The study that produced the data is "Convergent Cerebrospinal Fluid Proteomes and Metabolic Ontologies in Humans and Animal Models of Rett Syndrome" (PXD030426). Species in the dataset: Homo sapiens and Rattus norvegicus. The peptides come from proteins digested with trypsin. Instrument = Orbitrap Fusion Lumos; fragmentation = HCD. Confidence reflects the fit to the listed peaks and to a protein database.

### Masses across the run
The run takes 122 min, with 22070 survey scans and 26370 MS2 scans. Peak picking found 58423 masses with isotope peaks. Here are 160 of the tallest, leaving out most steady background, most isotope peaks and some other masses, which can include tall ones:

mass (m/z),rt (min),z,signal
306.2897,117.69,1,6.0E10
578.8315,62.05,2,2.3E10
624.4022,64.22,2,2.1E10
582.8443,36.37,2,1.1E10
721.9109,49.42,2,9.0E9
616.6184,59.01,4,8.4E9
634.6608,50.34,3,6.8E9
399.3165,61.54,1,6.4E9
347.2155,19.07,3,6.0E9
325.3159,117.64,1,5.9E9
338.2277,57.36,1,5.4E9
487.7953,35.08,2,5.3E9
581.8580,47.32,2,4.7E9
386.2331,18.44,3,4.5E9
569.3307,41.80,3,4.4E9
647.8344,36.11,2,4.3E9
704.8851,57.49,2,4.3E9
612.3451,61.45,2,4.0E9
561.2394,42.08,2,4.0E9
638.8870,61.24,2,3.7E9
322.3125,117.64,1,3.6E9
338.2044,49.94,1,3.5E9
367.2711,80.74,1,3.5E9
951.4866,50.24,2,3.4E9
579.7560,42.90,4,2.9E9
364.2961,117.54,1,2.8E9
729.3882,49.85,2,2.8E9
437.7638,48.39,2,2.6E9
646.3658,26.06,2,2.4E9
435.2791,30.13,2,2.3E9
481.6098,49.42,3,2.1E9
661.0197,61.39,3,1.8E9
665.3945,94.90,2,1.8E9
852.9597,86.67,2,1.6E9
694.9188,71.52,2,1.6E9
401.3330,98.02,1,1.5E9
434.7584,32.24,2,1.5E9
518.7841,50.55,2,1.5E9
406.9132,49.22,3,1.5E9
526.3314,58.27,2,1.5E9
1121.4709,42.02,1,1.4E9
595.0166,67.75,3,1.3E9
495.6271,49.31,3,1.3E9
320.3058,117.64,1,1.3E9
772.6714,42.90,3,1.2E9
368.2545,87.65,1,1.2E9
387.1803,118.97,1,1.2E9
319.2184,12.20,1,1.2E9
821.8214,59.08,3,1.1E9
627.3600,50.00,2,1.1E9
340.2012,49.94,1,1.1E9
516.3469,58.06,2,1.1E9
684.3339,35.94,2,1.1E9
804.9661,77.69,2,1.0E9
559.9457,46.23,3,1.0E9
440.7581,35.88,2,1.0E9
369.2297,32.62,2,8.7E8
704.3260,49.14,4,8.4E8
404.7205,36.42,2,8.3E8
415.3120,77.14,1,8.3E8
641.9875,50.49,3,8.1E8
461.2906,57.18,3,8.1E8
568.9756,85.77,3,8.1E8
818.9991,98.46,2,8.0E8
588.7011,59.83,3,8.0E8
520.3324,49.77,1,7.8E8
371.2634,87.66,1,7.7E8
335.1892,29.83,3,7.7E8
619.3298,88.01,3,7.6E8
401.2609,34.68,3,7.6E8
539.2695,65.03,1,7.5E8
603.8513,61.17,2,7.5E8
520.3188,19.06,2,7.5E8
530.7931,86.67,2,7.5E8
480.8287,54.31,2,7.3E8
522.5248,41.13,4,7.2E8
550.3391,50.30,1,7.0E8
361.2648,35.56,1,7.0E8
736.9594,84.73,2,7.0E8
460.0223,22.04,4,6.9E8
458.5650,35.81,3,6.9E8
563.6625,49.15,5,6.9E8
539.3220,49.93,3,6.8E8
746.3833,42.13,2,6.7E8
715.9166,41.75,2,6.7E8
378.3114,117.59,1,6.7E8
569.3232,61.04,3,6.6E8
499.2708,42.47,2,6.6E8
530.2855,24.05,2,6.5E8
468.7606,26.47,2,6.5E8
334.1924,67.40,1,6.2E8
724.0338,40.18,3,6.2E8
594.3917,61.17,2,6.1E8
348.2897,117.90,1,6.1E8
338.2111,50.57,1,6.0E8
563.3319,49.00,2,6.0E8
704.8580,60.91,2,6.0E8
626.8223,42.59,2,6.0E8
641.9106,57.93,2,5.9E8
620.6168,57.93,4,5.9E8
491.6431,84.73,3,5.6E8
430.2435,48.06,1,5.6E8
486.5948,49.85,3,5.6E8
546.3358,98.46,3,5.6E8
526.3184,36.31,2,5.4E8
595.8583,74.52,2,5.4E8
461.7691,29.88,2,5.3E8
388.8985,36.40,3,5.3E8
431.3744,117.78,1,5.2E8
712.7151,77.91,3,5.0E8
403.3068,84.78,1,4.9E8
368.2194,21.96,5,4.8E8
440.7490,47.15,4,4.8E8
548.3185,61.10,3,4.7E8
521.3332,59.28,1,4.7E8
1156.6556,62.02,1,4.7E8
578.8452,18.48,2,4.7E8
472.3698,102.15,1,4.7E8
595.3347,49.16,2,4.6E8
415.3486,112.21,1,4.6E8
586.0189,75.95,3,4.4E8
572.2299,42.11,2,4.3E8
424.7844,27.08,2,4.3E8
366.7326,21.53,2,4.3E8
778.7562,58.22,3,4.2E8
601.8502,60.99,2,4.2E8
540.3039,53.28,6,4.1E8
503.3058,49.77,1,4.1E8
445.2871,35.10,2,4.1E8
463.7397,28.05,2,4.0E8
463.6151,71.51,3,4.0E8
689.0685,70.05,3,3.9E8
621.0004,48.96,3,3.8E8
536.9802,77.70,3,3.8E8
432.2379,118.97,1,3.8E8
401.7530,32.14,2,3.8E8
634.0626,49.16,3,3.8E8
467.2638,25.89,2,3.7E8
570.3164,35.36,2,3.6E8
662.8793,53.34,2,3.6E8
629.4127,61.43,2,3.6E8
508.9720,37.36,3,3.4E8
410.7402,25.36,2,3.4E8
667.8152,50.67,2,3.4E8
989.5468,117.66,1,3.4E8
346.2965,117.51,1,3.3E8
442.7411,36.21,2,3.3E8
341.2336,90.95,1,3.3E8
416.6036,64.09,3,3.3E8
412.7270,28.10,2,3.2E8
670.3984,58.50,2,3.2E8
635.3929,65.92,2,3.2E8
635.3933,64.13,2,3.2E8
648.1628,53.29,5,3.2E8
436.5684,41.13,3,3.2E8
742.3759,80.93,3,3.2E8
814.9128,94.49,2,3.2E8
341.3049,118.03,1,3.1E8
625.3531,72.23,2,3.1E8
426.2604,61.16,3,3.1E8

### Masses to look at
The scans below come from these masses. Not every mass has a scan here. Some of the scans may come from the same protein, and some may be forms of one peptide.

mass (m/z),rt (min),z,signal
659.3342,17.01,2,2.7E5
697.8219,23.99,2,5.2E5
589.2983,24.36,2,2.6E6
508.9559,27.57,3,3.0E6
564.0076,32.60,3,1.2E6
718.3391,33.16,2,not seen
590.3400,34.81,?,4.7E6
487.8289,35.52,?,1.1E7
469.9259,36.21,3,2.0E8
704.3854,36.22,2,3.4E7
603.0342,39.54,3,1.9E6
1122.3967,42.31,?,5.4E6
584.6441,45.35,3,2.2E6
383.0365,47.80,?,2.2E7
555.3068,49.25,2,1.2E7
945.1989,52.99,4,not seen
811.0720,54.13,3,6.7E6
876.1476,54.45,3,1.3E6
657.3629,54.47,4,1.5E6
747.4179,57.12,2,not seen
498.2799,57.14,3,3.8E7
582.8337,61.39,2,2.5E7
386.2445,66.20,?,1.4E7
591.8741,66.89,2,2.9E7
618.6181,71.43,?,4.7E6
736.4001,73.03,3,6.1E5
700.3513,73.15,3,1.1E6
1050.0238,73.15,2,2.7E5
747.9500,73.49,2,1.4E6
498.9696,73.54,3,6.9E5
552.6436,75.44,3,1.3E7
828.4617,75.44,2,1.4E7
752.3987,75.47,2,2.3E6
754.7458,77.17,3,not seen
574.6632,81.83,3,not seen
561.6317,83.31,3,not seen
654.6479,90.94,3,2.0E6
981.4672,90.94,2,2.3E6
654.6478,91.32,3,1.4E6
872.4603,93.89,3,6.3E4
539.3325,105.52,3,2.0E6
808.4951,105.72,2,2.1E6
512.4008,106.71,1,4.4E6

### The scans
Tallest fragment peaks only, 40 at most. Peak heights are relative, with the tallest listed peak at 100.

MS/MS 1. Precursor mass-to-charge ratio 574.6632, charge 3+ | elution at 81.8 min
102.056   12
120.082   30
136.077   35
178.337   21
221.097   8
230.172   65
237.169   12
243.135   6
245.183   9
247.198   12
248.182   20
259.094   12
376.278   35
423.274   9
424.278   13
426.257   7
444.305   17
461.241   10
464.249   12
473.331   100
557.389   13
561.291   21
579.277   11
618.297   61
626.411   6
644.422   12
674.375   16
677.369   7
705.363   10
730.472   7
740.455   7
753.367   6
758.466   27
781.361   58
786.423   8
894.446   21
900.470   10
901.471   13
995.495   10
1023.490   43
Identified fragments: y1 +K(+229.16) (376.28), y2 +P (473.33), y2^2+ (237.17), b4 (618.30), b5 +Y (781.36), b6 +I (894.45), b7 +E (1023.49), a5 (753.37), a7 (995.50), internal IE (243.14), immonium E (102.06), immonium Y (136.08), whole tag (230.17)
Suggested sequence: (+229.16)-DGTDYIEIIPK(+229.16) (very strong, 99%)
Protein: Coagulation factor V (F5, P12259, Homo sapiens)

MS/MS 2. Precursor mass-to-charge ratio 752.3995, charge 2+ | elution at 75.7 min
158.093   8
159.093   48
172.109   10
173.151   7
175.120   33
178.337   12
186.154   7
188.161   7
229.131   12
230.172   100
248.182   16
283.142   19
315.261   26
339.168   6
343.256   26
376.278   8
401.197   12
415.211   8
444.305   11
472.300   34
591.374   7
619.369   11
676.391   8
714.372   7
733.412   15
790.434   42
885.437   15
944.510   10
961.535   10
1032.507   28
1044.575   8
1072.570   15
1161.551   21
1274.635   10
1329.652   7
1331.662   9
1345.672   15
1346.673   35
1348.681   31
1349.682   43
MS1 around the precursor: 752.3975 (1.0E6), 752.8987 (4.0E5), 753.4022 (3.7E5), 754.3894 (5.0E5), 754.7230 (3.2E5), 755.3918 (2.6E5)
Identified fragments: y1 +R (175.12), y6 (714.37), y9 +GGG (885.44), y10 +F (1032.51), y11 +E (1161.55), b1 +(+229.16)-L (343.26), b2 +E (472.30), b3 +F (619.37), b4 +G (676.39), b5 +G (733.41), b6 +G (790.43), b8 +PG (944.51), b9 +Q (1072.57), y1-17 (158.09), y2-17 (229.13), y3-17 (415.21), a1 (315.26), a2 (444.31), a3 (591.37), a9 (1044.58), internal PGQ (283.14), immonium W (159.09), whole tag (230.17)
Suggested sequence: (+229.16)-LEFGGGPGQWAR (very strong, 99%)
Protein: Neurexin-2 (NRXN2, Q9P2S2, Homo sapiens)

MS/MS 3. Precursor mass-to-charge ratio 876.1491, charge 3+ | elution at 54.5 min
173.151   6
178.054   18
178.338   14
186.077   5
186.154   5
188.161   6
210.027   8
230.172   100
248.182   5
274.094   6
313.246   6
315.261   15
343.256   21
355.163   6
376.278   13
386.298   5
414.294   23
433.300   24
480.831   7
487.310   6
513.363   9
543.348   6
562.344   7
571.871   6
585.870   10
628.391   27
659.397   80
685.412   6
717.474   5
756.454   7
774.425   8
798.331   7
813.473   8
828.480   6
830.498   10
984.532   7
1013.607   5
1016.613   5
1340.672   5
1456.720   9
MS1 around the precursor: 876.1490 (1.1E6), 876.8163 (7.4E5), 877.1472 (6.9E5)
Identified fragments: y1 +K(+229.16) (376.28), y2 +G (433.30), y3 +E (562.34), y4 +P (659.40), y5 +D (774.43), y12 (1456.72), b1 +(+229.16)-L (343.26), b2 +A (414.29), b3 +V (513.36), b4 +D (628.39), b5 +G (685.41), b6 +A (756.45), b7 +G (813.47), b8^2+ +K(+229.16) (585.87), b16^2+ (984.53), a1 (315.26), a2 (386.30), internal PGAE (355.16), internal GAGK(+229.16) (543.35), whole tag (230.17)
Suggested sequence: (+229.16)-LAVDGAGK(+229.16)PGAEEAQDPEGK(+229.16) (very strong, 99%)
Protein: Chromogranin-A (CHGA, P10645, Homo sapiens)

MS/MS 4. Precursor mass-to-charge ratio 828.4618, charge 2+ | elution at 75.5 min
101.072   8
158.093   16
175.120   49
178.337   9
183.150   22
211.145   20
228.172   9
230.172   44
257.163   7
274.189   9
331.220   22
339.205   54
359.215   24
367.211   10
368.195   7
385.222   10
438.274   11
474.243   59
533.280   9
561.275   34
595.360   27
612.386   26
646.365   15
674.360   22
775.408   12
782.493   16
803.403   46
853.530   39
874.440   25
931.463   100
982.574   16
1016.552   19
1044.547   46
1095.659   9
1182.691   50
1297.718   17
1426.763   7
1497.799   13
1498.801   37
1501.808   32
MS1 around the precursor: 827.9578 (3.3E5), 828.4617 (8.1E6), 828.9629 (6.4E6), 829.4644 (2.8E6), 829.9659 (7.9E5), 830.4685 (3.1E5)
Identified fragments: y1 +R (175.12), y2 +V (274.19), y5 +PLQ (612.39), y7 +GL (782.49), y8 +A (853.53), y9 +E (982.57), y10 +L (1095.66), y11 +S (1182.69), y12 +D (1297.72), b1 +(+229.16)-E (359.22), b2 +D (474.24), b3 +S (561.28), b4 +L (674.36), b5 +E (803.40), b6 +A (874.44), b7 +G (931.46), b8 +L (1044.55), y1-17 (158.09), y2-17 (257.16), y3-17 (385.22), y5-17 (595.36), a1 (331.22), a3 (533.28), a4 (646.37), a5 (775.41), a8 (1016.55), internal LP-28 (183.15), internal LP (211.15), internal PLQ (339.21), internal PLQV (438.27), immonium Q (101.07), whole tag (230.17)
Suggested sequence: (+229.16)-EDSLEAGLPLQVR (very strong, 99%)
Protein: Chromogranin-A (CHGA, P10645, Homo sapiens)

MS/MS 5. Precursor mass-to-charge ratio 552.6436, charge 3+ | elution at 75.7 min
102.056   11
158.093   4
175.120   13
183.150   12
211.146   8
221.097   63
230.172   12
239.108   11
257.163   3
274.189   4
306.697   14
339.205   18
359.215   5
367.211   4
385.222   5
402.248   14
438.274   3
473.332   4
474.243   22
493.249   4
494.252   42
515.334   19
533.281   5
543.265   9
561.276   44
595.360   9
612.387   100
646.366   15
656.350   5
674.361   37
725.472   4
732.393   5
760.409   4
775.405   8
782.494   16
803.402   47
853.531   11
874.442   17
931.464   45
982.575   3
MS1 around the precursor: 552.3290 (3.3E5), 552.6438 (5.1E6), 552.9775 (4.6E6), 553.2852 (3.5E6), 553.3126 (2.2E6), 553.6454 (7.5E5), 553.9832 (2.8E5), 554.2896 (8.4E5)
Same neutral mass as scan 4, at another charge and at about the same time. The peaks in common include that scan's b6, b7, y1, y2, y5, y7, y8 and y9.
Identified fragments: y1 +R (175.12), y2 +V (274.19), y3 +Q (402.25), y4 +L (515.33), y5 +P (612.39), y5^2+ (306.70), y6 +L (725.47), y7 +G (782.49), y8 +A (853.53), y9 +E (982.58), b1 +(+229.16)-E (359.22), b2 +D (474.24), b3 +S (561.28), b4 +L (674.36), b5 +E (803.40), b6 +A (874.44), b7 +G (931.46), y1-17 (158.09), y2-17 (257.16), y3-17 (385.22), y5-17 (595.36), b3-18 (543.27), b4-18 (656.35), a3 (533.28), a4 (646.37), a5 (775.41), internal LP-28 (183.15), internal LP (211.15), internal PLQ (339.21), internal PLQV (438.27), immonium E (102.06), whole tag (230.17)
Suggested sequence: (+229.16)-EDSLEAGLPLQVR (very strong, 99%)
Protein: Chromogranin-A (CHGA, P10645, Homo sapiens)

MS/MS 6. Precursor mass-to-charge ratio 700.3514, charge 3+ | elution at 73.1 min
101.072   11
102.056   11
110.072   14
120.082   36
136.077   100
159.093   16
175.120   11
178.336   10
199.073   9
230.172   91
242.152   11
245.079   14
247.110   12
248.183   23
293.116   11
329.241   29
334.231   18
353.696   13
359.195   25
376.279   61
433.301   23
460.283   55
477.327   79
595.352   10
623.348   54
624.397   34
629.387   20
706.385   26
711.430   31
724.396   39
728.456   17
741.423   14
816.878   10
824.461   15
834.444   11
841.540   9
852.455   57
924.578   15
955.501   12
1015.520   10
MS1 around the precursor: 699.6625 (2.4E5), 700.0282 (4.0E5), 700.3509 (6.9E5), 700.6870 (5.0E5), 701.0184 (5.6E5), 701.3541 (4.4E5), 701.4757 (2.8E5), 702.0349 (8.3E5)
Identified fragments: y1 +K(+229.16) (376.28), y2 +T (477.33), y3 +F (624.40), y4 +S (711.43), y6 +DE (955.50), b1 +(+229.16)-V (329.24), b2 +M (460.28), b3 +Y (623.35), b4 +T (724.40), b5 +Q (852.46), b6 +Y (1015.52), b4-18 (706.39), b5-18 (834.44), a3 (595.35), a5 (824.46), internal ED (245.08), internal YE (293.12), immonium Q (101.07), immonium E (102.06), immonium F (120.08), immonium Y (136.08), whole tag (230.17)
Suggested sequence: (+229.16)-VMYTQYEDESFTK(+229.16) (very strong, 99%)
Protein: Coagulation factor V (F5, P12259, Homo sapiens)

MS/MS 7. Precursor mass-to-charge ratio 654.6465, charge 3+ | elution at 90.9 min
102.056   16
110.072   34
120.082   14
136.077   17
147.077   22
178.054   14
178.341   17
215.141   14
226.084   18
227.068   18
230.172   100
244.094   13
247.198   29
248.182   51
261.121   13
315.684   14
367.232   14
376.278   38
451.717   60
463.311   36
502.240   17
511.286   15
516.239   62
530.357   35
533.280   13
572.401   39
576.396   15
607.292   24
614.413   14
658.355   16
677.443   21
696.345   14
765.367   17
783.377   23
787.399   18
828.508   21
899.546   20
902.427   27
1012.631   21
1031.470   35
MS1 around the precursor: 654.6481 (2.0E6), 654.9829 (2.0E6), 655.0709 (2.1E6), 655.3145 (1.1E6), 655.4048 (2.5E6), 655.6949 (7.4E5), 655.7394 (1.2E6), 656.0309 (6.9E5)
Identified fragments: y1 +Q (147.08), y2 +N (261.12), b1 +(+229.16)-H (367.23), b3 +SG (511.29), b4 +F (658.36), b5 +E (787.40), b6 +D (902.43), b6^2+ (451.72), b7 +E (1031.47), b7^2+ (516.24), y2-17 (244.09), b9-18^2+ (607.29), immonium E (102.06), immonium H (110.07), immonium F (120.08), whole tag (230.17)
Suggested sequence: (+229.16)-HSGFEDELSEVLENQ (very strong, 99%)
Protein: Chromogranin-A (CHGA, P10645, Homo sapiens)

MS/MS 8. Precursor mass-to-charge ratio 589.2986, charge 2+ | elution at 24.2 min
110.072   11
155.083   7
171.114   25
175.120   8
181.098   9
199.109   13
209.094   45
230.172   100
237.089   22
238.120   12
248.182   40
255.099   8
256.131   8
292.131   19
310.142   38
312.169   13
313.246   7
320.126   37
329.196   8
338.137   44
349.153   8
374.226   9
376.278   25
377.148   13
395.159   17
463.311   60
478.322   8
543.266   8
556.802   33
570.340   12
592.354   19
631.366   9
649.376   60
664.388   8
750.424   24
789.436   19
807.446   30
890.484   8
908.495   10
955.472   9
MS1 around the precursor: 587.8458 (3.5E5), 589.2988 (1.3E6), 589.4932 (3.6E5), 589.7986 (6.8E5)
Identified fragments: y1 +R (175.12), y3 +PG (329.20), y6 +AVA (570.34), y3-17 (312.17), p-64^2+ (556.80), whole tag (230.17)
Suggested sequence: (+229.16)-M(+15.99)DDAVAPGR selected as M+1 (weak, 45%)
Protein: Coagulation factor V (F5, P12259, Homo sapiens), if the peptide is right

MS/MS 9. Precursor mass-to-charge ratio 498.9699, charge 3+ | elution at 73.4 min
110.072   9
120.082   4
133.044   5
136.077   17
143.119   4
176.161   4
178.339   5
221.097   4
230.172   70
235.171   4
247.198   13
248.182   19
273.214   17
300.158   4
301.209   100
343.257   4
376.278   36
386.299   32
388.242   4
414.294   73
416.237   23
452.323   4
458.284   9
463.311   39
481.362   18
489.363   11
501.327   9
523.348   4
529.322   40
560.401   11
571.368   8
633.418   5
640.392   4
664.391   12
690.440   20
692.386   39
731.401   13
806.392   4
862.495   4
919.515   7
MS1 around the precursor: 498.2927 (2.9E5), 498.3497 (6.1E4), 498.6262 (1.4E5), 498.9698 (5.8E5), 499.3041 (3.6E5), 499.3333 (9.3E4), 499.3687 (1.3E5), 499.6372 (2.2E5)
Identified fragments: y1 +K(+229.16) (376.28), y2 +S (463.31), y4 +GL (633.42), y5 +G (690.44), b2 +(+229.16)-GE (416.24), b3 +L (529.32), b4 +Y (692.39), b6 +IG (862.50), b7 +G (919.52), a2 (388.24), a3 (501.33), a4 (664.39), immonium Y (136.08), whole tag (230.17)
Suggested sequence: (+229.16)-GELYIGGLSK(+229.16) (very strong, 99%)
Protein: Neurexin-2 (NRXN2, Q9P2S2, Homo sapiens)

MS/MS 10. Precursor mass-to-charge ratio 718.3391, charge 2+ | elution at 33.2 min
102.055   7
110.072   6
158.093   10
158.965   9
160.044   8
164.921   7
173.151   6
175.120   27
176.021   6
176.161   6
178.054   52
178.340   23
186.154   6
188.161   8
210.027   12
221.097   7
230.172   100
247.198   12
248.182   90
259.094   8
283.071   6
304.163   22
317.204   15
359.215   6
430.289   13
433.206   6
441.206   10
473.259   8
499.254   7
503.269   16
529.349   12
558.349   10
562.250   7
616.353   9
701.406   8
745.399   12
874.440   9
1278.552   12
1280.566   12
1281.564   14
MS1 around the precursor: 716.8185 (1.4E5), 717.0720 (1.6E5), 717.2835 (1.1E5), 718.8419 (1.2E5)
Identified fragments: y1 +R (175.12), y2 +E (304.16), y3 +E (433.21), y4 +E (562.25), b1 +(+229.16)-S (317.20), b3 +GE (503.27), b4 +L (616.35), b5 +E (745.40), b6 +Q(+0.98) (874.44), y1-17 (158.09), immonium E (102.06), whole tag (230.17)
Suggested sequence: (+229.16)-SGELEQ(+0.98)EEER (very strong, 99%)
Protein: Chromogranin-A (CHGA, P10645, Homo sapiens)

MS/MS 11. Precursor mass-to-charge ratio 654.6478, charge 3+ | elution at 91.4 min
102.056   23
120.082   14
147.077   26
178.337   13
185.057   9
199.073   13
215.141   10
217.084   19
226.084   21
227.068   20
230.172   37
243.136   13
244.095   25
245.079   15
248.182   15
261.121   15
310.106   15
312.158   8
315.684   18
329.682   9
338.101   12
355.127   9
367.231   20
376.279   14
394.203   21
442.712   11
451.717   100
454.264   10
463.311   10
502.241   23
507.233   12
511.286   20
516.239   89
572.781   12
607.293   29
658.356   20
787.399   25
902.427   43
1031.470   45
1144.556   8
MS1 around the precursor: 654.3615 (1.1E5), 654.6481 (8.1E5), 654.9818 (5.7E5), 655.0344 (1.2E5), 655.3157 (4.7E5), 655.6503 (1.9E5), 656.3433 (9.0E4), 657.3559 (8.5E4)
The same precursor as scan 7 and at about the same time. Shared peaks include that scan's b4, b5, b6, b6^2+, b7, b7^2+, y1 and y2.
Identified fragments: y1 +Q (147.08), y2 +N (261.12), b1 +(+229.16)-H (367.23), b2 +S (454.26), b3 +G (511.29), b4 +F (658.36), b4^2+ (329.68), b5 +E (787.40), b5^2+ (394.20), b6 +D (902.43), b6^2+ (451.72), b7 +E (1031.47), b7^2+ (516.24), b8 +L (1144.56), b8^2+ (572.78), y2-17 (244.10), b6-18^2+ (442.71), b7-18^2+ (507.23), b9-18^2+ (607.29), internal SE-18 (199.07), internal EL-28 (215.14), internal SE (217.08), internal ED-18 (227.07), internal EL (243.14), internal ED (245.08), immonium E (102.06), immonium F (120.08), whole tag (230.17)
Suggested sequence: (+229.16)-HSGFEDELSEVLENQ (very strong, 99%)
Protein: Chromogranin-A (CHGA, P10645, Homo sapiens)

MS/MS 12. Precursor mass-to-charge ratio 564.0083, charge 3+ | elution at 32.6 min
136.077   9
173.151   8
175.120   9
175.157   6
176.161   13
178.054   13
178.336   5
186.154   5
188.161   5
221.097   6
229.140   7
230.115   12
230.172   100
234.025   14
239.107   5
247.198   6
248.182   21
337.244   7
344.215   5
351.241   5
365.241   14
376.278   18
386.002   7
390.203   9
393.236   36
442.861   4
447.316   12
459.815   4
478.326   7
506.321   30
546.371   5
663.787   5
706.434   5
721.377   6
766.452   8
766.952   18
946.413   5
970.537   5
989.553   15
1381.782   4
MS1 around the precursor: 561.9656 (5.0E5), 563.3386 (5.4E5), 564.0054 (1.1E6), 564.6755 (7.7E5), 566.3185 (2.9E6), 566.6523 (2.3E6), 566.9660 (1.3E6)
Identified fragments: y1 +K(+229.16) (376.28), y5 (706.43), y8 +PGE (989.55), b1 +(+229.16)-N (344.22), b2^2+ +K(+229.16) (351.24), whole tag (230.17)
Suggested sequence: (+229.16)-NK(+229.16)PGEGSSVK(+229.16) (strong, 90%)
Protein: A-kinase anchor protein 7 isoforms alpha and beta (AKAP7, O43687, Homo sapiens)

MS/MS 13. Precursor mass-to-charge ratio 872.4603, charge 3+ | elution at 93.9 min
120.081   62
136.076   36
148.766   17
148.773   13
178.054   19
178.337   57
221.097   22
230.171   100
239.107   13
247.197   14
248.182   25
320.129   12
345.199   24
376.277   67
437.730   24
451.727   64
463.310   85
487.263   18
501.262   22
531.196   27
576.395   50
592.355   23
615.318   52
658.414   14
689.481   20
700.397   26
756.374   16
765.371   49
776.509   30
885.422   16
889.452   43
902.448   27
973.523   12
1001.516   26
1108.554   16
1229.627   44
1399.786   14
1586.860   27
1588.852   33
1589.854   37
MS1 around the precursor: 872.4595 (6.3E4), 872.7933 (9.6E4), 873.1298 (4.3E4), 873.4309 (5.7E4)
Identified fragments: y1 +K(+229.16) (376.28), y2 +S (463.31), y3 +L (576.40), y4 +L (689.48), y5 +S (776.51), b5 (902.45), b5^2+ (451.73), b6 +V (1001.52), b6^2+ (501.26), b8 +LD (1229.63), b8^2+ (615.32), b11^2+ +QGD (765.37), b4-17 (756.37), b5-17 (885.42), a6 (973.52), immonium F (120.08), immonium Y (136.08), whole tag (230.17)
Suggested sequence: (+229.16)-REEEEVLDQGDFYSLLSK(+229.16) (very strong, 99%)
Protein: Peptidyl-glycine alpha-amidating monooxygenase (PAM, P19021, Homo sapiens)

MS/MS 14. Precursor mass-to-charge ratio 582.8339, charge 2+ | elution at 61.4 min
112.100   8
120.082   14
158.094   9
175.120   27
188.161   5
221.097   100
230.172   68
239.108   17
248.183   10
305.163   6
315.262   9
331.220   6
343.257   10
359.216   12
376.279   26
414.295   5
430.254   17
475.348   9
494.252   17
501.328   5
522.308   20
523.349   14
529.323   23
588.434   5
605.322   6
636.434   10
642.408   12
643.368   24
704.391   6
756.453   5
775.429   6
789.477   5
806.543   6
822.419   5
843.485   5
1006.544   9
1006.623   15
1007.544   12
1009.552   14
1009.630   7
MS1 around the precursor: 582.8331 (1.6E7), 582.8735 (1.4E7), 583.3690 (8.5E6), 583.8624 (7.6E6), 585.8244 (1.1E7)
Identified fragments: y1 +R (175.12), y4 +LSF (522.31), y7 +QGD (822.42), b1 +(+229.16)-L (343.26), b4 +QGD (643.37), b5 +L (756.45), b6 +S (843.49), y1-17 (158.09), y2-17 (305.16), a1 (315.26), immonium F (120.08), whole tag (230.17)
Suggested sequence: (+229.16)-LQGDLSFR (very strong, 99%)
Protein: Neurexin-2 (NRXN2, Q9P2S2, Homo sapiens)

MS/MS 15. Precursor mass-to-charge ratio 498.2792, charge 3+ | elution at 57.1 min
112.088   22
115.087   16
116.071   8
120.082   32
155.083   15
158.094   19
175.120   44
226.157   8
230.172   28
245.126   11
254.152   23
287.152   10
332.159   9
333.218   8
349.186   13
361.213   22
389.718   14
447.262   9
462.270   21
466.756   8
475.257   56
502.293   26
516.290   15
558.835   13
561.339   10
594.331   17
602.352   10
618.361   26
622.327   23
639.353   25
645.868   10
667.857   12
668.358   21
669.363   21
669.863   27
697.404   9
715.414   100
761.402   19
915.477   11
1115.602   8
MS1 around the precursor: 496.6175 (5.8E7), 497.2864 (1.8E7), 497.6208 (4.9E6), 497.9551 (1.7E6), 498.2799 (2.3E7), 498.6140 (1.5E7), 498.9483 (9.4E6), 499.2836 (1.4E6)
Identified fragments: y1 +R (175.12), y3 +SS (349.19), y4 +L (462.27), y5 +V (561.34), y6 +G (618.36), y7 +P (715.41), b1 +(+229.16)-M (361.21), b2 +N (475.26), b3 +F (622.33), b4^2+ +R (389.72), b6^2+ +PG (466.76), b7^2+ +V (516.29), y1-17 (158.09), y2-17 (245.13), y3-17 (332.16), y7-18 (697.40), y10-17 (1115.60), b4-17 (761.40), b6-17 (915.48), a1 (333.22), a2 (447.26), a3 (594.33), internal PG (155.08), internal PGV (254.15), immonium R-17 (112.09), immonium F (120.08), whole tag (230.17)
Suggested sequence: (+229.16)-MNFRPGVLSSR (very strong, 99%)
Protein: Inter-alpha-trypsin inhibitor heavy chain H4 (ITIH4, Q14624, Homo sapiens)

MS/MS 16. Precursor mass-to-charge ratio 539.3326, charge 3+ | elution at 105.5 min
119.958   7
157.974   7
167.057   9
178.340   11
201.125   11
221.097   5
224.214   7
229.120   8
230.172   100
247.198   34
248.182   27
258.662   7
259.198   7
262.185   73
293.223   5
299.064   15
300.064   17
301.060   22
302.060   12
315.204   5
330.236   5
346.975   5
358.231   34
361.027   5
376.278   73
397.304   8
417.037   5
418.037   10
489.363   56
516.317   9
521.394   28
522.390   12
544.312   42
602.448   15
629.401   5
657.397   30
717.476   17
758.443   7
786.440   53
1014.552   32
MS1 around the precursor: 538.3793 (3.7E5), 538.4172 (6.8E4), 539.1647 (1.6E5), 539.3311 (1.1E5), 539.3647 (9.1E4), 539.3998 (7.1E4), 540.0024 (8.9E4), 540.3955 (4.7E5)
Identified fragments: y1 +K(+229.16) (376.28), y2 +L (489.36), y3 +L (602.45), y4 +D (717.48), b1 +(+229.16)-Q (358.23), b2 +W (544.31), b3 +L (657.40), b4 +E (786.44), b6 +ID (1014.55), a1 (330.24), a2 (516.32), a3 (629.40), a4 (758.44), internal ID-28 (201.13), internal ID (229.12), whole tag (230.17)
Suggested sequence: (+229.16)-QWLEIDLLK(+229.16) (very strong, 99%)
Protein: Coagulation factor V (F5, P12259, Homo sapiens)

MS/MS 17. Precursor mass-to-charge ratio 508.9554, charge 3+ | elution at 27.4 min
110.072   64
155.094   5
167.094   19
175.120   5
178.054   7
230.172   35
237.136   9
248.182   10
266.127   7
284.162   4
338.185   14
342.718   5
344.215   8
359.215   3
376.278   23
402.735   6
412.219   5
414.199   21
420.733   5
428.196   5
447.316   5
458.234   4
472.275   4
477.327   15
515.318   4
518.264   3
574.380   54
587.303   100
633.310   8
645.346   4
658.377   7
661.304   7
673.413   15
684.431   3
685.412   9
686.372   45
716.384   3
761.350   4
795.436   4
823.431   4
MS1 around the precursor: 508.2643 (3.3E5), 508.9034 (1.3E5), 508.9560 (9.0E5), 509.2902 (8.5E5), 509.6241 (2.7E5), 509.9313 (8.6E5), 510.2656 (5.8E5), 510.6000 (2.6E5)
Identified fragments: y1 +K(+229.16) (376.28), y2 +T (477.33), y3 +P (574.38), b2 +(+229.16)-GG (344.22), b4 +AG (472.28), b5 +D (587.30), b6 +V (686.37), b7 +H (823.43), b7^2+ (412.22), y4-18 (684.43), y4-17 (685.41), y4-18^2+ (342.72), a6 (658.38), a7 (795.44), internal VH (237.14), internal HQ (266.13), immonium H (110.07), whole tag (230.17)
Suggested sequence: (+229.16)-GGAGDVHQPTK(+229.16) (very strong, 99%)
Protein: Neurexin-2 (NRXN2, Q9P2S2, Homo sapiens)

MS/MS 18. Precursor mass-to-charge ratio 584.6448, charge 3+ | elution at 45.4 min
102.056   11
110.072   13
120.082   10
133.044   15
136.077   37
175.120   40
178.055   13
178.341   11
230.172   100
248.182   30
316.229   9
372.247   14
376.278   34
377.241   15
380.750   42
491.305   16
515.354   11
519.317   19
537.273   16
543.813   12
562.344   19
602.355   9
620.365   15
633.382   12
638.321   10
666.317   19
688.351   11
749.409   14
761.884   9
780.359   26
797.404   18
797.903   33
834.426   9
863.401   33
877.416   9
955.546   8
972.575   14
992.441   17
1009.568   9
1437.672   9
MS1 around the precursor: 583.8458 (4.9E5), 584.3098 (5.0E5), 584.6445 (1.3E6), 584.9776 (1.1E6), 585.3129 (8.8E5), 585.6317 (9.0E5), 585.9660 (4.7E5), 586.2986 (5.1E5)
Identified fragments: y1 +R (175.12), y3^2+ +VK(+229.16) (316.23), y4^2+ +E (380.75), y6 +PD (972.58), y7^2+ +N (543.81), y9^2+ +C(+57.02)E (688.35), b1 +(+229.16)-F (377.24), b2 +C(+57.02) (537.27), b3 +E (666.32), b4 +N (780.36), b5 +P (877.42), b6 +D (992.44), y2-17 (515.35), y6-17 (955.55), a3 (638.32), immonium E (102.06), immonium F (120.08), immonium C(cam) (133.04), whole tag (230.17)
Suggested sequence: (+229.16)-FC(+57.02)ENPDEVK(+229.16)R (very strong, 99%)
Protein: Coagulation factor V (F5, P12259, Homo sapiens)

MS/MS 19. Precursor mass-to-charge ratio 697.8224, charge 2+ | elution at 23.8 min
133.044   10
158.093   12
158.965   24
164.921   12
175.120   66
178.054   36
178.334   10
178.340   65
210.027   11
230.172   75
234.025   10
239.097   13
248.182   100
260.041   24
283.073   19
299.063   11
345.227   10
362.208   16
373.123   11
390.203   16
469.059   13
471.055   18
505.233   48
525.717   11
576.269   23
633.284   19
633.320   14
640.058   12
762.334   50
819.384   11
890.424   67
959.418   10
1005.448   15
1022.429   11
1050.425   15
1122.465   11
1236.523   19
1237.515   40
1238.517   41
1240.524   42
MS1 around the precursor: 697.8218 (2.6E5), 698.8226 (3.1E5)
Identified fragments: y1 +R (175.12), y3 +AV (345.23), y5 +QC(+57.02) (633.32), y7 +GE (819.38), y8 +A (890.42), y9 +D (1005.45), b1 +(+229.16)-C(+57.02) (390.20), b2 +D (505.23), b3 +A (576.27), b4 +G (633.28), b5 +E (762.33), b7 +QC(+57.02) (1050.43), y1-17 (158.09), a1 (362.21), a7 (1022.43), immonium C(cam) (133.04), whole tag (230.17)
Suggested sequence: (+229.16)-C(+57.02)DAGEQC(+57.02)AVR (very strong, 99%)
Protein: Cocaine- and amphetamine-regulated transcript protein (CARTPT, Q16568, Homo sapiens)

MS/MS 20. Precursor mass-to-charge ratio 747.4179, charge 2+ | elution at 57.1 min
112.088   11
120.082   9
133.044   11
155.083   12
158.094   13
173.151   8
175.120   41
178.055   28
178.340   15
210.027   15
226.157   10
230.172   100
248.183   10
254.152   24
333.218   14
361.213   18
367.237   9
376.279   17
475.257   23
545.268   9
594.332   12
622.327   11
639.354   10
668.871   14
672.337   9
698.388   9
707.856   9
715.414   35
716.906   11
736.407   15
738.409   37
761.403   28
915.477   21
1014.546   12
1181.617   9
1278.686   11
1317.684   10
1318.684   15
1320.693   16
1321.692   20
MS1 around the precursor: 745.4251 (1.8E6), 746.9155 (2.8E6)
Identified fragments: y1 +R (175.12), y7 (715.41), b1 +(+229.16)-M (361.21), b2 +N (475.26), b3 +F (622.33), y1-17 (158.09), y7-17 (698.39), b4-17 (761.40), b6-17 (915.48), b7-17 (1014.55), a1 (333.22), a3 (594.33), p-17^2+ (738.41), internal PG (155.08), internal PGV (254.15), internal PGVL (367.24), immonium R-17 (112.09), immonium F (120.08), whole tag (230.17)
Suggested sequence: (+229.16)-MNFRPGVLSSR selected as M+1 (very strong, 99%)
Protein: Inter-alpha-trypsin inhibitor heavy chain H4 (ITIH4, Q14624, Homo sapiens)

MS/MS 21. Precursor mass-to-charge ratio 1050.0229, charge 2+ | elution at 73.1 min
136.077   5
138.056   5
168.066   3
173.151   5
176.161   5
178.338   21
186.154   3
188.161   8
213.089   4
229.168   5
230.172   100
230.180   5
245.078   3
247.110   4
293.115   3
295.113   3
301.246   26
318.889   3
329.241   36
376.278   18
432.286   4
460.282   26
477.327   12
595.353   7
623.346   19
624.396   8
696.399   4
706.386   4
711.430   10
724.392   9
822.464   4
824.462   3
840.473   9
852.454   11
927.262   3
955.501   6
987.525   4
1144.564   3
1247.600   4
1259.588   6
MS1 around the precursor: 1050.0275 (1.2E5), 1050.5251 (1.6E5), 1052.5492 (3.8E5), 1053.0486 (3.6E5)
The same neutral mass as scan 6, at another charge and at about the same time. Recurring here: scan 6's b3, b4, b5, y1, y2, y3, y4 and y6.
Identified fragments: y1 +K(+229.16) (376.28), y2 +T (477.33), y3 +F (624.40), y4 +S (711.43), y5 +E (840.47), y6 +D (955.50), y8 +YE (1247.60), b1 +(+229.16)-V (329.24), b2 +M (460.28), b3 +Y (623.35), b4 +T (724.39), b5 +Q (852.45), b7 +YE (1144.56), b8 +D (1259.59), y5-18 (822.46), b4-18 (706.39), a1 (301.25), a2 (432.29), a3 (595.35), a4 (696.40), a5 (824.46), internal ED (245.08), internal YE (293.12), internal MY (295.11), immonium Y (136.08), whole tag (230.17)
Suggested sequence: (+229.16)-VMYTQYEDESFTK(+229.16) (very strong, 99%)
Protein: Coagulation factor V (F5, P12259, Homo sapiens)

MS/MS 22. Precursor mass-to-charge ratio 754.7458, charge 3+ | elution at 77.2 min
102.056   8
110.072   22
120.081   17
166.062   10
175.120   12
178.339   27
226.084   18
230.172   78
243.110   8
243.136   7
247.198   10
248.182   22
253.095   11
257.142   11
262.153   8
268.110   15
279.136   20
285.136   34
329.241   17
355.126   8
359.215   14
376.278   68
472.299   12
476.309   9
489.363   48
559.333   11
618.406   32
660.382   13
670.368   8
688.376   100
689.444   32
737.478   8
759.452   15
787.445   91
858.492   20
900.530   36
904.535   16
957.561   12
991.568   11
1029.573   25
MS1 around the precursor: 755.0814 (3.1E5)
Identified fragments: y1 +K(+229.16) (376.28), y2 +L (489.36), y3 +E (618.41), y4 +A (689.44), y6 +SQ (904.54), y7 +S (991.57), b1 +(+229.16)-E (359.22), b2 +L (472.30), b3 +S (559.33), b4 +E (688.38), b5 +V (787.45), b6 +L (900.53), b7 +E (1029.57), b4-18 (670.37), a4 (660.38), a5 (759.45), internal NQ (243.11), internal LE (243.14), immonium E (102.06), whole tag (230.17)
Suggested sequence: (+229.16)-ELSEVLENQSSQAELK(+229.16) (very strong, 99%)
Protein: Chromogranin-A (CHGA, P10645, Homo sapiens)

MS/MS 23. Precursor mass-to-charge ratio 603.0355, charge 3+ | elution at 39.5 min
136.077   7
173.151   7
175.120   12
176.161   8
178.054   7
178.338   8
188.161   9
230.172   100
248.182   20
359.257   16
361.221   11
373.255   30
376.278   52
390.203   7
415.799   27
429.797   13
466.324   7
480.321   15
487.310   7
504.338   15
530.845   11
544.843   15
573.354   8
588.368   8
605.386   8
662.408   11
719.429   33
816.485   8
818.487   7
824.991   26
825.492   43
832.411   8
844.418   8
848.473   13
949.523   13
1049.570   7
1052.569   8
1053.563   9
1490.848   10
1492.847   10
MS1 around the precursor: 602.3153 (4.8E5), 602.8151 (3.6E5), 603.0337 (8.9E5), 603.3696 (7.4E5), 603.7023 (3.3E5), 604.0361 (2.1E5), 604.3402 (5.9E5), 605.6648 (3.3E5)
Identified fragments: y1 +K(+229.16) (376.28), y2 +Q (504.34), y3 +T (605.39), y4 +G (662.41), y5 +G (719.43), y6 +E (848.47), y7 +T (949.52), b3^2+ +(+229.16)-K(+229.16)GT (373.26), b4^2+ +L (429.80), b5^2+ +T (480.32), b6^2+ +E (544.84), b7^2+ +G (573.35), y2-17 (487.31), whole tag (230.17)
Suggested sequence: (+229.16)-K(+229.16)GTLTEGGTQK(+229.16) (very strong, 99%)
Protein: Coagulation factor V (F5, P12259, Homo sapiens)

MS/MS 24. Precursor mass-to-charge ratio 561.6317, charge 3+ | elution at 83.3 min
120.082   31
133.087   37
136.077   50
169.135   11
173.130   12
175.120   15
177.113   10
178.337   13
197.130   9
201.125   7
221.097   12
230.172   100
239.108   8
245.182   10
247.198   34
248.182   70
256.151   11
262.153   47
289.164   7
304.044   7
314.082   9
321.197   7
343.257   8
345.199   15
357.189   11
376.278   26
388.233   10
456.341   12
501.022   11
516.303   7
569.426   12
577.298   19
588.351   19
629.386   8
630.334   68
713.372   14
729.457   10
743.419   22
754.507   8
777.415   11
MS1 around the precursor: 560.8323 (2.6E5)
Identified fragments: y1 +R (175.12), y2 +S (262.15), y5 +TVD (577.30), y7 +SL (777.42), b1 +(+229.16)-N(+0.98) (345.20), b4 +GID (630.33), b5 +I (743.42), immonium Y (136.08), whole tag (230.17)
Suggested sequence: (+229.16)-N(+0.98)GIDIYSLTVDSR (very strong, 99%)
Protein: Inter-alpha-trypsin inhibitor heavy chain H4 (ITIH4, Q14624, Homo sapiens)

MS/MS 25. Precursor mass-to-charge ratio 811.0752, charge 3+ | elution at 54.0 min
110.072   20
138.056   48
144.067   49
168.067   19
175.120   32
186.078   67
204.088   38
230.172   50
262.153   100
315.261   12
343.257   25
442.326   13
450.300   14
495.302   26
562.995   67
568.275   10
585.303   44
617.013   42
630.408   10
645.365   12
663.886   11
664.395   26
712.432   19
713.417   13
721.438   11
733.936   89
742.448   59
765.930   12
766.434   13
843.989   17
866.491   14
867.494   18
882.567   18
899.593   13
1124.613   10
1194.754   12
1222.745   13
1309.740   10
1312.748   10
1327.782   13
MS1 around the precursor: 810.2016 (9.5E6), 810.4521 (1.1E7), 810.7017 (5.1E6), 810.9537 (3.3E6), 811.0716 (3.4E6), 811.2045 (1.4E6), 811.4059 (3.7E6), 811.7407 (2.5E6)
Identified fragments: y1 +R (175.12), y2 +S (262.15), y5 +PPE (585.30), b1 +(+229.16)-L (343.26), b2 +V (442.33), b4 +ST (630.41), b6 +LR (899.59), b6^2+ (450.30), b9 +PPE (1222.75), y5-17 (568.28), y10-17 (1124.61), b6-17 (882.57), a1 (315.26), a9 (1194.75), HexNAc fragment (138.06), HexNAc fragment (144.07), HexNAc-2H2O (168.07), HexNAc-H2O (186.08), HexNAc (204.09), Y0^3+ (495.30), Y1^3+ (563.00), Y0^2+ (742.45), Y1^2+ (843.99), whole tag (230.17)
Suggested sequence: (+229.16)-LVSTLRPPESR plus O-linked sugar of composition HexNAc1Hex1NeuAc2 (+947.323 Da), site not determined (strong, 90%)
Protein: Peptidyl-glycine alpha-amidating monooxygenase (PAM, P19021, Homo sapiens)

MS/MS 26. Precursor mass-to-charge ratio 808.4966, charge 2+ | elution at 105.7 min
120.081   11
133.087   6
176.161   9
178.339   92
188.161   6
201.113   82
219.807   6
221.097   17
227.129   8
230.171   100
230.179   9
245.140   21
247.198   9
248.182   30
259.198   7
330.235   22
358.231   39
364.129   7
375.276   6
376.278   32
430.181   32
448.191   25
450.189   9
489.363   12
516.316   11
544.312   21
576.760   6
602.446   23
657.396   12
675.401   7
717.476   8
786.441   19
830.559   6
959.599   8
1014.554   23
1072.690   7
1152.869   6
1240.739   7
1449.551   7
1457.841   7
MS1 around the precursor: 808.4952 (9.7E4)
Same neutral mass as scan 16, in a different charge state and at about the same time. Shared peaks include that scan's b2, b3, b4, b6, y1, y2, y3 and y4.
Identified fragments: y1 +K(+229.16) (376.28), y2 +L (489.36), y3 +L (602.45), y4 +D (717.48), y5 +I (830.56), y6 +E (959.60), y7 +L (1072.69), b1 +(+229.16)-Q (358.23), b2 +W (544.31), b3 +L (657.40), b4 +E (786.44), b6 +ID (1014.55), a1 (330.24), a2 (516.32), whole tag (230.17)
Suggested sequence: (+229.16)-QWLEIDLLK(+229.16) (very strong, 99%)
Protein: Coagulation factor V (F5, P12259, Homo sapiens)

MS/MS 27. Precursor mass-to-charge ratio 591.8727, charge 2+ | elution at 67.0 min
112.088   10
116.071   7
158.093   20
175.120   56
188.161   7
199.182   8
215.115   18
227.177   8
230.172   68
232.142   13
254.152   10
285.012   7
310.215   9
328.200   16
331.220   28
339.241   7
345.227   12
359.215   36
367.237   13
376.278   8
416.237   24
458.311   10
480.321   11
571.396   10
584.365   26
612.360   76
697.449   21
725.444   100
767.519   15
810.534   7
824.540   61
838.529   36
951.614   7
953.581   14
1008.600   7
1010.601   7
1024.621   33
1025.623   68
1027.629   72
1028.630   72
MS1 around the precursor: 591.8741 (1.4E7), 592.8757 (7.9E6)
Identified fragments: y1 +R (175.12), y2 +G (232.14), y3 +L (345.23), y4 +I (458.31), y5 +L (571.40), y7 +PV (767.52), y8 +G (824.54), b1 +(+229.16)-E (359.22), b2 +G (416.24), b4 +PV (612.36), b5 +L (725.44), b6 +I (838.53), b7 +L (951.61), y1-17 (158.09), y2-17 (215.12), y3-17 (328.20), a1 (331.22), a4 (584.37), a5 (697.45), a6 (810.53), internal LI-28 (199.18), internal LI (227.18), internal GPV (254.15), internal PVL (310.22), internal GPVL (367.24), immonium R-17 (112.09), whole tag (230.17)
Suggested sequence: (+229.16)-EGPVLILGR (very strong, 99%)
Protein: Peptidyl-glycine alpha-amidating monooxygenase (PAM, P19021, Homo sapiens)

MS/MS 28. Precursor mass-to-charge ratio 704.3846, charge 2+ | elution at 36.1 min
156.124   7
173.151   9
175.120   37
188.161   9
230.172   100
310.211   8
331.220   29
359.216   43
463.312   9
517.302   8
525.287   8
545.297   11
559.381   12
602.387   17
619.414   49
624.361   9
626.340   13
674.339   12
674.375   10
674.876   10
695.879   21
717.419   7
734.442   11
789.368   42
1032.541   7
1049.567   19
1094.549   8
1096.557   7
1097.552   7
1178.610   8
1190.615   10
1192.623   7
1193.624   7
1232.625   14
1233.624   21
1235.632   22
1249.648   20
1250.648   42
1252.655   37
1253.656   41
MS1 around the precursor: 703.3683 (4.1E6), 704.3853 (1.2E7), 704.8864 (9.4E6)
Identified fragments: y1 +R (175.12), y3 +SK(+229.16) (619.41), y4 +D (734.44), y6 +WE (1049.57), y6^2+ (525.29), b1 +(+229.16)-E (359.22), b2 +W (545.30), b3 +E (674.34), b4 +D (789.37), y3-17 (602.39), y4-17 (717.42), y6-17 (1032.54), a1 (331.22), a2 (517.30), p-17^2+ (695.88), whole tag (230.17)
Suggested sequence: (+229.16)-EWEDSK(+229.16)R (very strong, 99%)
Protein: Chromogranin-A (CHGA, P10645, Homo sapiens)

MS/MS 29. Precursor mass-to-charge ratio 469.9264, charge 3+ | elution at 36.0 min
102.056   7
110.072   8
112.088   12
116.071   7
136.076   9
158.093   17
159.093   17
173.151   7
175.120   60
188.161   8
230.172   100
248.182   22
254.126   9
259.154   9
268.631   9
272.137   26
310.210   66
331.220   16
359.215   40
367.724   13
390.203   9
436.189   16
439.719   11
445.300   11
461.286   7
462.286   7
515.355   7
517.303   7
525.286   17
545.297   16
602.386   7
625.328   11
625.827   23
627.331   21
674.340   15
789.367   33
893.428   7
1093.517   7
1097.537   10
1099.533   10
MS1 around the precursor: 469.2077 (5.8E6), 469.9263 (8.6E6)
Same neutral mass as scan 28, in a different charge state and at about the same time. The peaks in common include that scan's b1, b2, b3, b4, y1 and y6^2+.
Identified fragments: y1 +R (175.12), y3^2+ +SK(+229.16) (310.21), y4^2+ +D (367.72), y6^2+ +WE (525.29), b1 +(+229.16)-E (359.22), b2 +W (545.30), b3 +E (674.34), b4 +D (789.37), y1-17 (158.09), y2-17 (515.36), y3-17 (602.39), a1 (331.22), a2 (517.30), internal SK(+229.16) (445.30), immonium E (102.06), immonium R-17 (112.09), immonium W (159.09), whole tag (230.17)
Suggested sequence: (+229.16)-EWEDSK(+229.16)R (very strong, 99%)
Protein: Chromogranin-A (CHGA, P10645, Homo sapiens)

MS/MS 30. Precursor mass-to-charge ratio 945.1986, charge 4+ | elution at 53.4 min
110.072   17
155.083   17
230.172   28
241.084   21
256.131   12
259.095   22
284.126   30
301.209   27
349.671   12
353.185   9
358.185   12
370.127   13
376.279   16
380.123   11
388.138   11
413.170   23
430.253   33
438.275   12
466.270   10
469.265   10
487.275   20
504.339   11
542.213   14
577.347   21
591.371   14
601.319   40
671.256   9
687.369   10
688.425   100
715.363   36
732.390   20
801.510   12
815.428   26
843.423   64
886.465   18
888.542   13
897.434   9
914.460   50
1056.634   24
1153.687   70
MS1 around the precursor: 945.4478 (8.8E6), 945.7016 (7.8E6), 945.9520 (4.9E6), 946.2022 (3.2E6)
Identified fragments: y1 +K(+229.16) (376.28), y2 +Q (504.34), y3 +S (591.37), y4 +P (688.43), y5 +L (801.51), y6 +S (888.54), y8 +PA (1056.63), y9 +P (1153.69), y9^2+ (577.35), b1 +(+229.16)-A (301.21), b2 +E (430.25), b3 +G (487.28), b4 +N (601.32), b5 +N (715.36), b6 +Q (843.42), b7 +A (914.46), b3-18 (469.27), b7-17 (897.43), a5 (687.37), a6 (815.43), a7 (886.47), internal PG (155.08), internal EE-18 (241.08), internal PAS (256.13), internal EE (259.10), internal PGE (284.13), internal PPAS (353.19), internal EEE-18 (370.13), internal EEE (388.14), internal PGEE (413.17), internal PPASL (466.27), internal PGEEE (542.21), internal PGEEEE (671.26), immonium H (110.07), whole tag (230.17)
Suggested sequence: (+229.16)-AEGNNQAPGEEEEEEEEATNTHPPASLPSQK(+229.16) (very strong, 99%)
Protein: Chromogranin-A (CHGA, P10645, Homo sapiens)

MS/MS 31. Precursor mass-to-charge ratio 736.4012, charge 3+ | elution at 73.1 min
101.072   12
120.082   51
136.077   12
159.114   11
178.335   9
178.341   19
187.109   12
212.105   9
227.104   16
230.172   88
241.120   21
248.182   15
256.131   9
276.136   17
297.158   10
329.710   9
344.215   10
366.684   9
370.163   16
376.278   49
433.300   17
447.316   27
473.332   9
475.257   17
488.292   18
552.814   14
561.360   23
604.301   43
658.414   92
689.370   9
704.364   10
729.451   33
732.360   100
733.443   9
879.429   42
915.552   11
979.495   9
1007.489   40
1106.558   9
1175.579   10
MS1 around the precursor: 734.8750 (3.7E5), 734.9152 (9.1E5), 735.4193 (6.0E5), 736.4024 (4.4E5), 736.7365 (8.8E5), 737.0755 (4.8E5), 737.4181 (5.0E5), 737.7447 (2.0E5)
Identified fragments: y1 +K(+229.16) (376.28), y2 +A (447.32), y3 +N (561.36), y4 +P (658.41), y4^2+ (329.71), y5 +A (729.45), y7 +SV (915.55), b1 +(+229.16)-N (344.22), b2 +M (475.26), b3 +E (604.30), b4 +Q (732.36), b5 +F (879.43), b6 +Q (1007.49), b7 +V (1106.56), b8-18 (1175.58), a4 (704.36), a6 (979.50), internal VS-28 (159.11), internal VS (187.11), internal PN (212.11), internal QF (276.14), immonium Q (101.07), immonium F (120.08), whole tag (230.17)
Suggested sequence: (+229.16)-NMEQFQVSVSVAPNAK(+229.16) (very strong, 99%)
Protein: Inter-alpha-trypsin inhibitor heavy chain H4 (ITIH4, Q14624, Homo sapiens)

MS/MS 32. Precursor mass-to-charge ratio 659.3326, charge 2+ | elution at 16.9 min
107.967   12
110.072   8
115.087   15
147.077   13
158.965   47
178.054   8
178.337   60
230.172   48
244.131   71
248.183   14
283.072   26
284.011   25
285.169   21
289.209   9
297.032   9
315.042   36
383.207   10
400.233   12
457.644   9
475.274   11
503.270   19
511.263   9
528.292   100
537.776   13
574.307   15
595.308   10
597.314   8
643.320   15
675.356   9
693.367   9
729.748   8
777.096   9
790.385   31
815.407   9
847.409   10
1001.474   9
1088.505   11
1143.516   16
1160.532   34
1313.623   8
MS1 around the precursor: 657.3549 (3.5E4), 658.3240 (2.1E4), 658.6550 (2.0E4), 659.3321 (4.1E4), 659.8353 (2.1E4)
Identified fragments: y1 +Q (147.08), y2 +P (244.13), y3 +R (400.23), y5 +GA (528.29), y6 +D (643.32), y8 +AT (815.41), y10 +GE (1001.47), b3 +(+229.16)-SGE (503.27), b4 +A (574.31), b5 +T (675.36), b6 +D (790.39), b7 +G (847.41), b9^2+ +AR (537.78), y3-17 (383.21), y5-17 (511.26), a1 (289.21), a3 (475.27), internal GAR (285.17), whole tag (230.17)
Suggested sequence: (+229.16)-SGEATDGARPQ (very strong, 99%)
Protein: Chromogranin-A (CHGA, P10645, Homo sapiens)

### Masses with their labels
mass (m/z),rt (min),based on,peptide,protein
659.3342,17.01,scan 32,(+229.16)-SGEATDGARPQ,CHGA
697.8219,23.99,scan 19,(+229.16)-C(+57.02)DAGEQC(+57.02)AVR,CARTPT
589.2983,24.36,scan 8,(+229.16)-M(+15.99)DDAVAPGR selected as M+1 (only a guess),"F5, if the peptide is right"
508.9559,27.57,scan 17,(+229.16)-GGAGDVHQPTK(+229.16),NRXN2
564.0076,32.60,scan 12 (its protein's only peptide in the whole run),(+229.16)-NK(+229.16)PGEGSSVK(+229.16),AKAP7 (rests on one peptide)
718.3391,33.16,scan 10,(+229.16)-SGELEQ(+0.98)EEER,CHGA
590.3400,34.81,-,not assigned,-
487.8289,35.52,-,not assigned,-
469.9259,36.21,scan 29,(+229.16)-EWEDSK(+229.16)R,CHGA
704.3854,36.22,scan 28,(+229.16)-EWEDSK(+229.16)R,CHGA
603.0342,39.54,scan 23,(+229.16)-K(+229.16)GTLTEGGTQK(+229.16),F5
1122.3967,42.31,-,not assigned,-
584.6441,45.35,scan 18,(+229.16)-FC(+57.02)ENPDEVK(+229.16)R,F5
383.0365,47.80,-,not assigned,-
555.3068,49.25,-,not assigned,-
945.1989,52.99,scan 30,(+229.16)-AEGNNQAPGEEEEEEEEATNTHPPASLPSQK(+229.16),CHGA
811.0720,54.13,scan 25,"(+229.16)-LVSTLRPPESR plus O-linked sugar of composition HexNAc1Hex1NeuAc2 (+947.323 Da), site not determined",PAM
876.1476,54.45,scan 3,(+229.16)-LAVDGAGK(+229.16)PGAEEAQDPEGK(+229.16),CHGA
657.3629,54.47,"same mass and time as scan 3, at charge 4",(+229.16)-LAVDGAGK(+229.16)PGAEEAQDPEGK(+229.16),CHGA
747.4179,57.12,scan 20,(+229.16)-MNFRPGVLSSR selected as M+1,ITIH4
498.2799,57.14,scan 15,(+229.16)-MNFRPGVLSSR,ITIH4
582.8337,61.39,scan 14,(+229.16)-LQGDLSFR,NRXN2
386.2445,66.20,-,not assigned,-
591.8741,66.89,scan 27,(+229.16)-EGPVLILGR,PAM
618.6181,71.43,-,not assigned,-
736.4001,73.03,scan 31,(+229.16)-NMEQFQVSVSVAPNAK(+229.16),ITIH4
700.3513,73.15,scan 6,(+229.16)-VMYTQYEDESFTK(+229.16),F5
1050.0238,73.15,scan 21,(+229.16)-VMYTQYEDESFTK(+229.16),F5
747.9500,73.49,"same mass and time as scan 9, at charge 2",(+229.16)-GELYIGGLSK(+229.16),NRXN2
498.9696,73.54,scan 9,(+229.16)-GELYIGGLSK(+229.16),NRXN2
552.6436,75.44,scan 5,(+229.16)-EDSLEAGLPLQVR,CHGA
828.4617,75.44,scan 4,(+229.16)-EDSLEAGLPLQVR,CHGA
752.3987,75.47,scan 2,(+229.16)-LEFGGGPGQWAR,NRXN2
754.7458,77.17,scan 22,(+229.16)-ELSEVLENQSSQAELK(+229.16),CHGA
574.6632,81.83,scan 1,(+229.16)-DGTDYIEIIPK(+229.16),F5
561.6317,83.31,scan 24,(+229.16)-N(+0.98)GIDIYSLTVDSR,ITIH4
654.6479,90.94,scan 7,(+229.16)-HSGFEDELSEVLENQ,CHGA
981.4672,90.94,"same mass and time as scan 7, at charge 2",(+229.16)-HSGFEDELSEVLENQ,CHGA
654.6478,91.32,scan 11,(+229.16)-HSGFEDELSEVLENQ,CHGA
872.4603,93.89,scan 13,(+229.16)-REEEEVLDQGDFYSLLSK(+229.16),PAM
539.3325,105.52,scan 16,(+229.16)-QWLEIDLLK(+229.16),F5
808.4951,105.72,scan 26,(+229.16)-QWLEIDLLK(+229.16),F5
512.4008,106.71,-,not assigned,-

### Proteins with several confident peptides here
- Scans 1, 6, 16, 18, 21, 23 and 26: 5 peptides of Coagulation factor V (F5, P12259, Homo sapiens). These scans cover residues 195-205, 394-406, 566-575, 1518-1528 and 2121-2129 of its 2224 residues. Scan 8 may belong here too.
- Scans 2, 9, 14 and 17: 4 peptides of Neurexin-2 (NRXN2, Q9P2S2, Homo sapiens). These scans cover residues 29-40, 273-283, 478-485 and 1037-1046 of its 1712 residues.
- Scans 3, 4, 5, 7, 10, 11, 22, 28, 29, 30 and 32: 8 peptides of Chromogranin-A (CHGA, P10645, Homo sapiens). These scans cover residues 97-118, 142-152, 163-193, 275-294, 322-331, 335-341 and 400-412 of its 457 residues.
- Scans 13, 25 and 27: 3 peptides of Peptidyl-glycine alpha-amidating monooxygenase (PAM, P19021, Homo sapiens). These scans cover residues 379-396, 464-474 and 611-619 of its 973 residues.
- Scans 15, 20, 24 and 31: 3 peptides of Inter-alpha-trypsin inhibitor heavy chain H4 (ITIH4, Q14624, Homo sapiens). These scans cover residues 31-43, 124-139 and 658-668 of its 930 residues.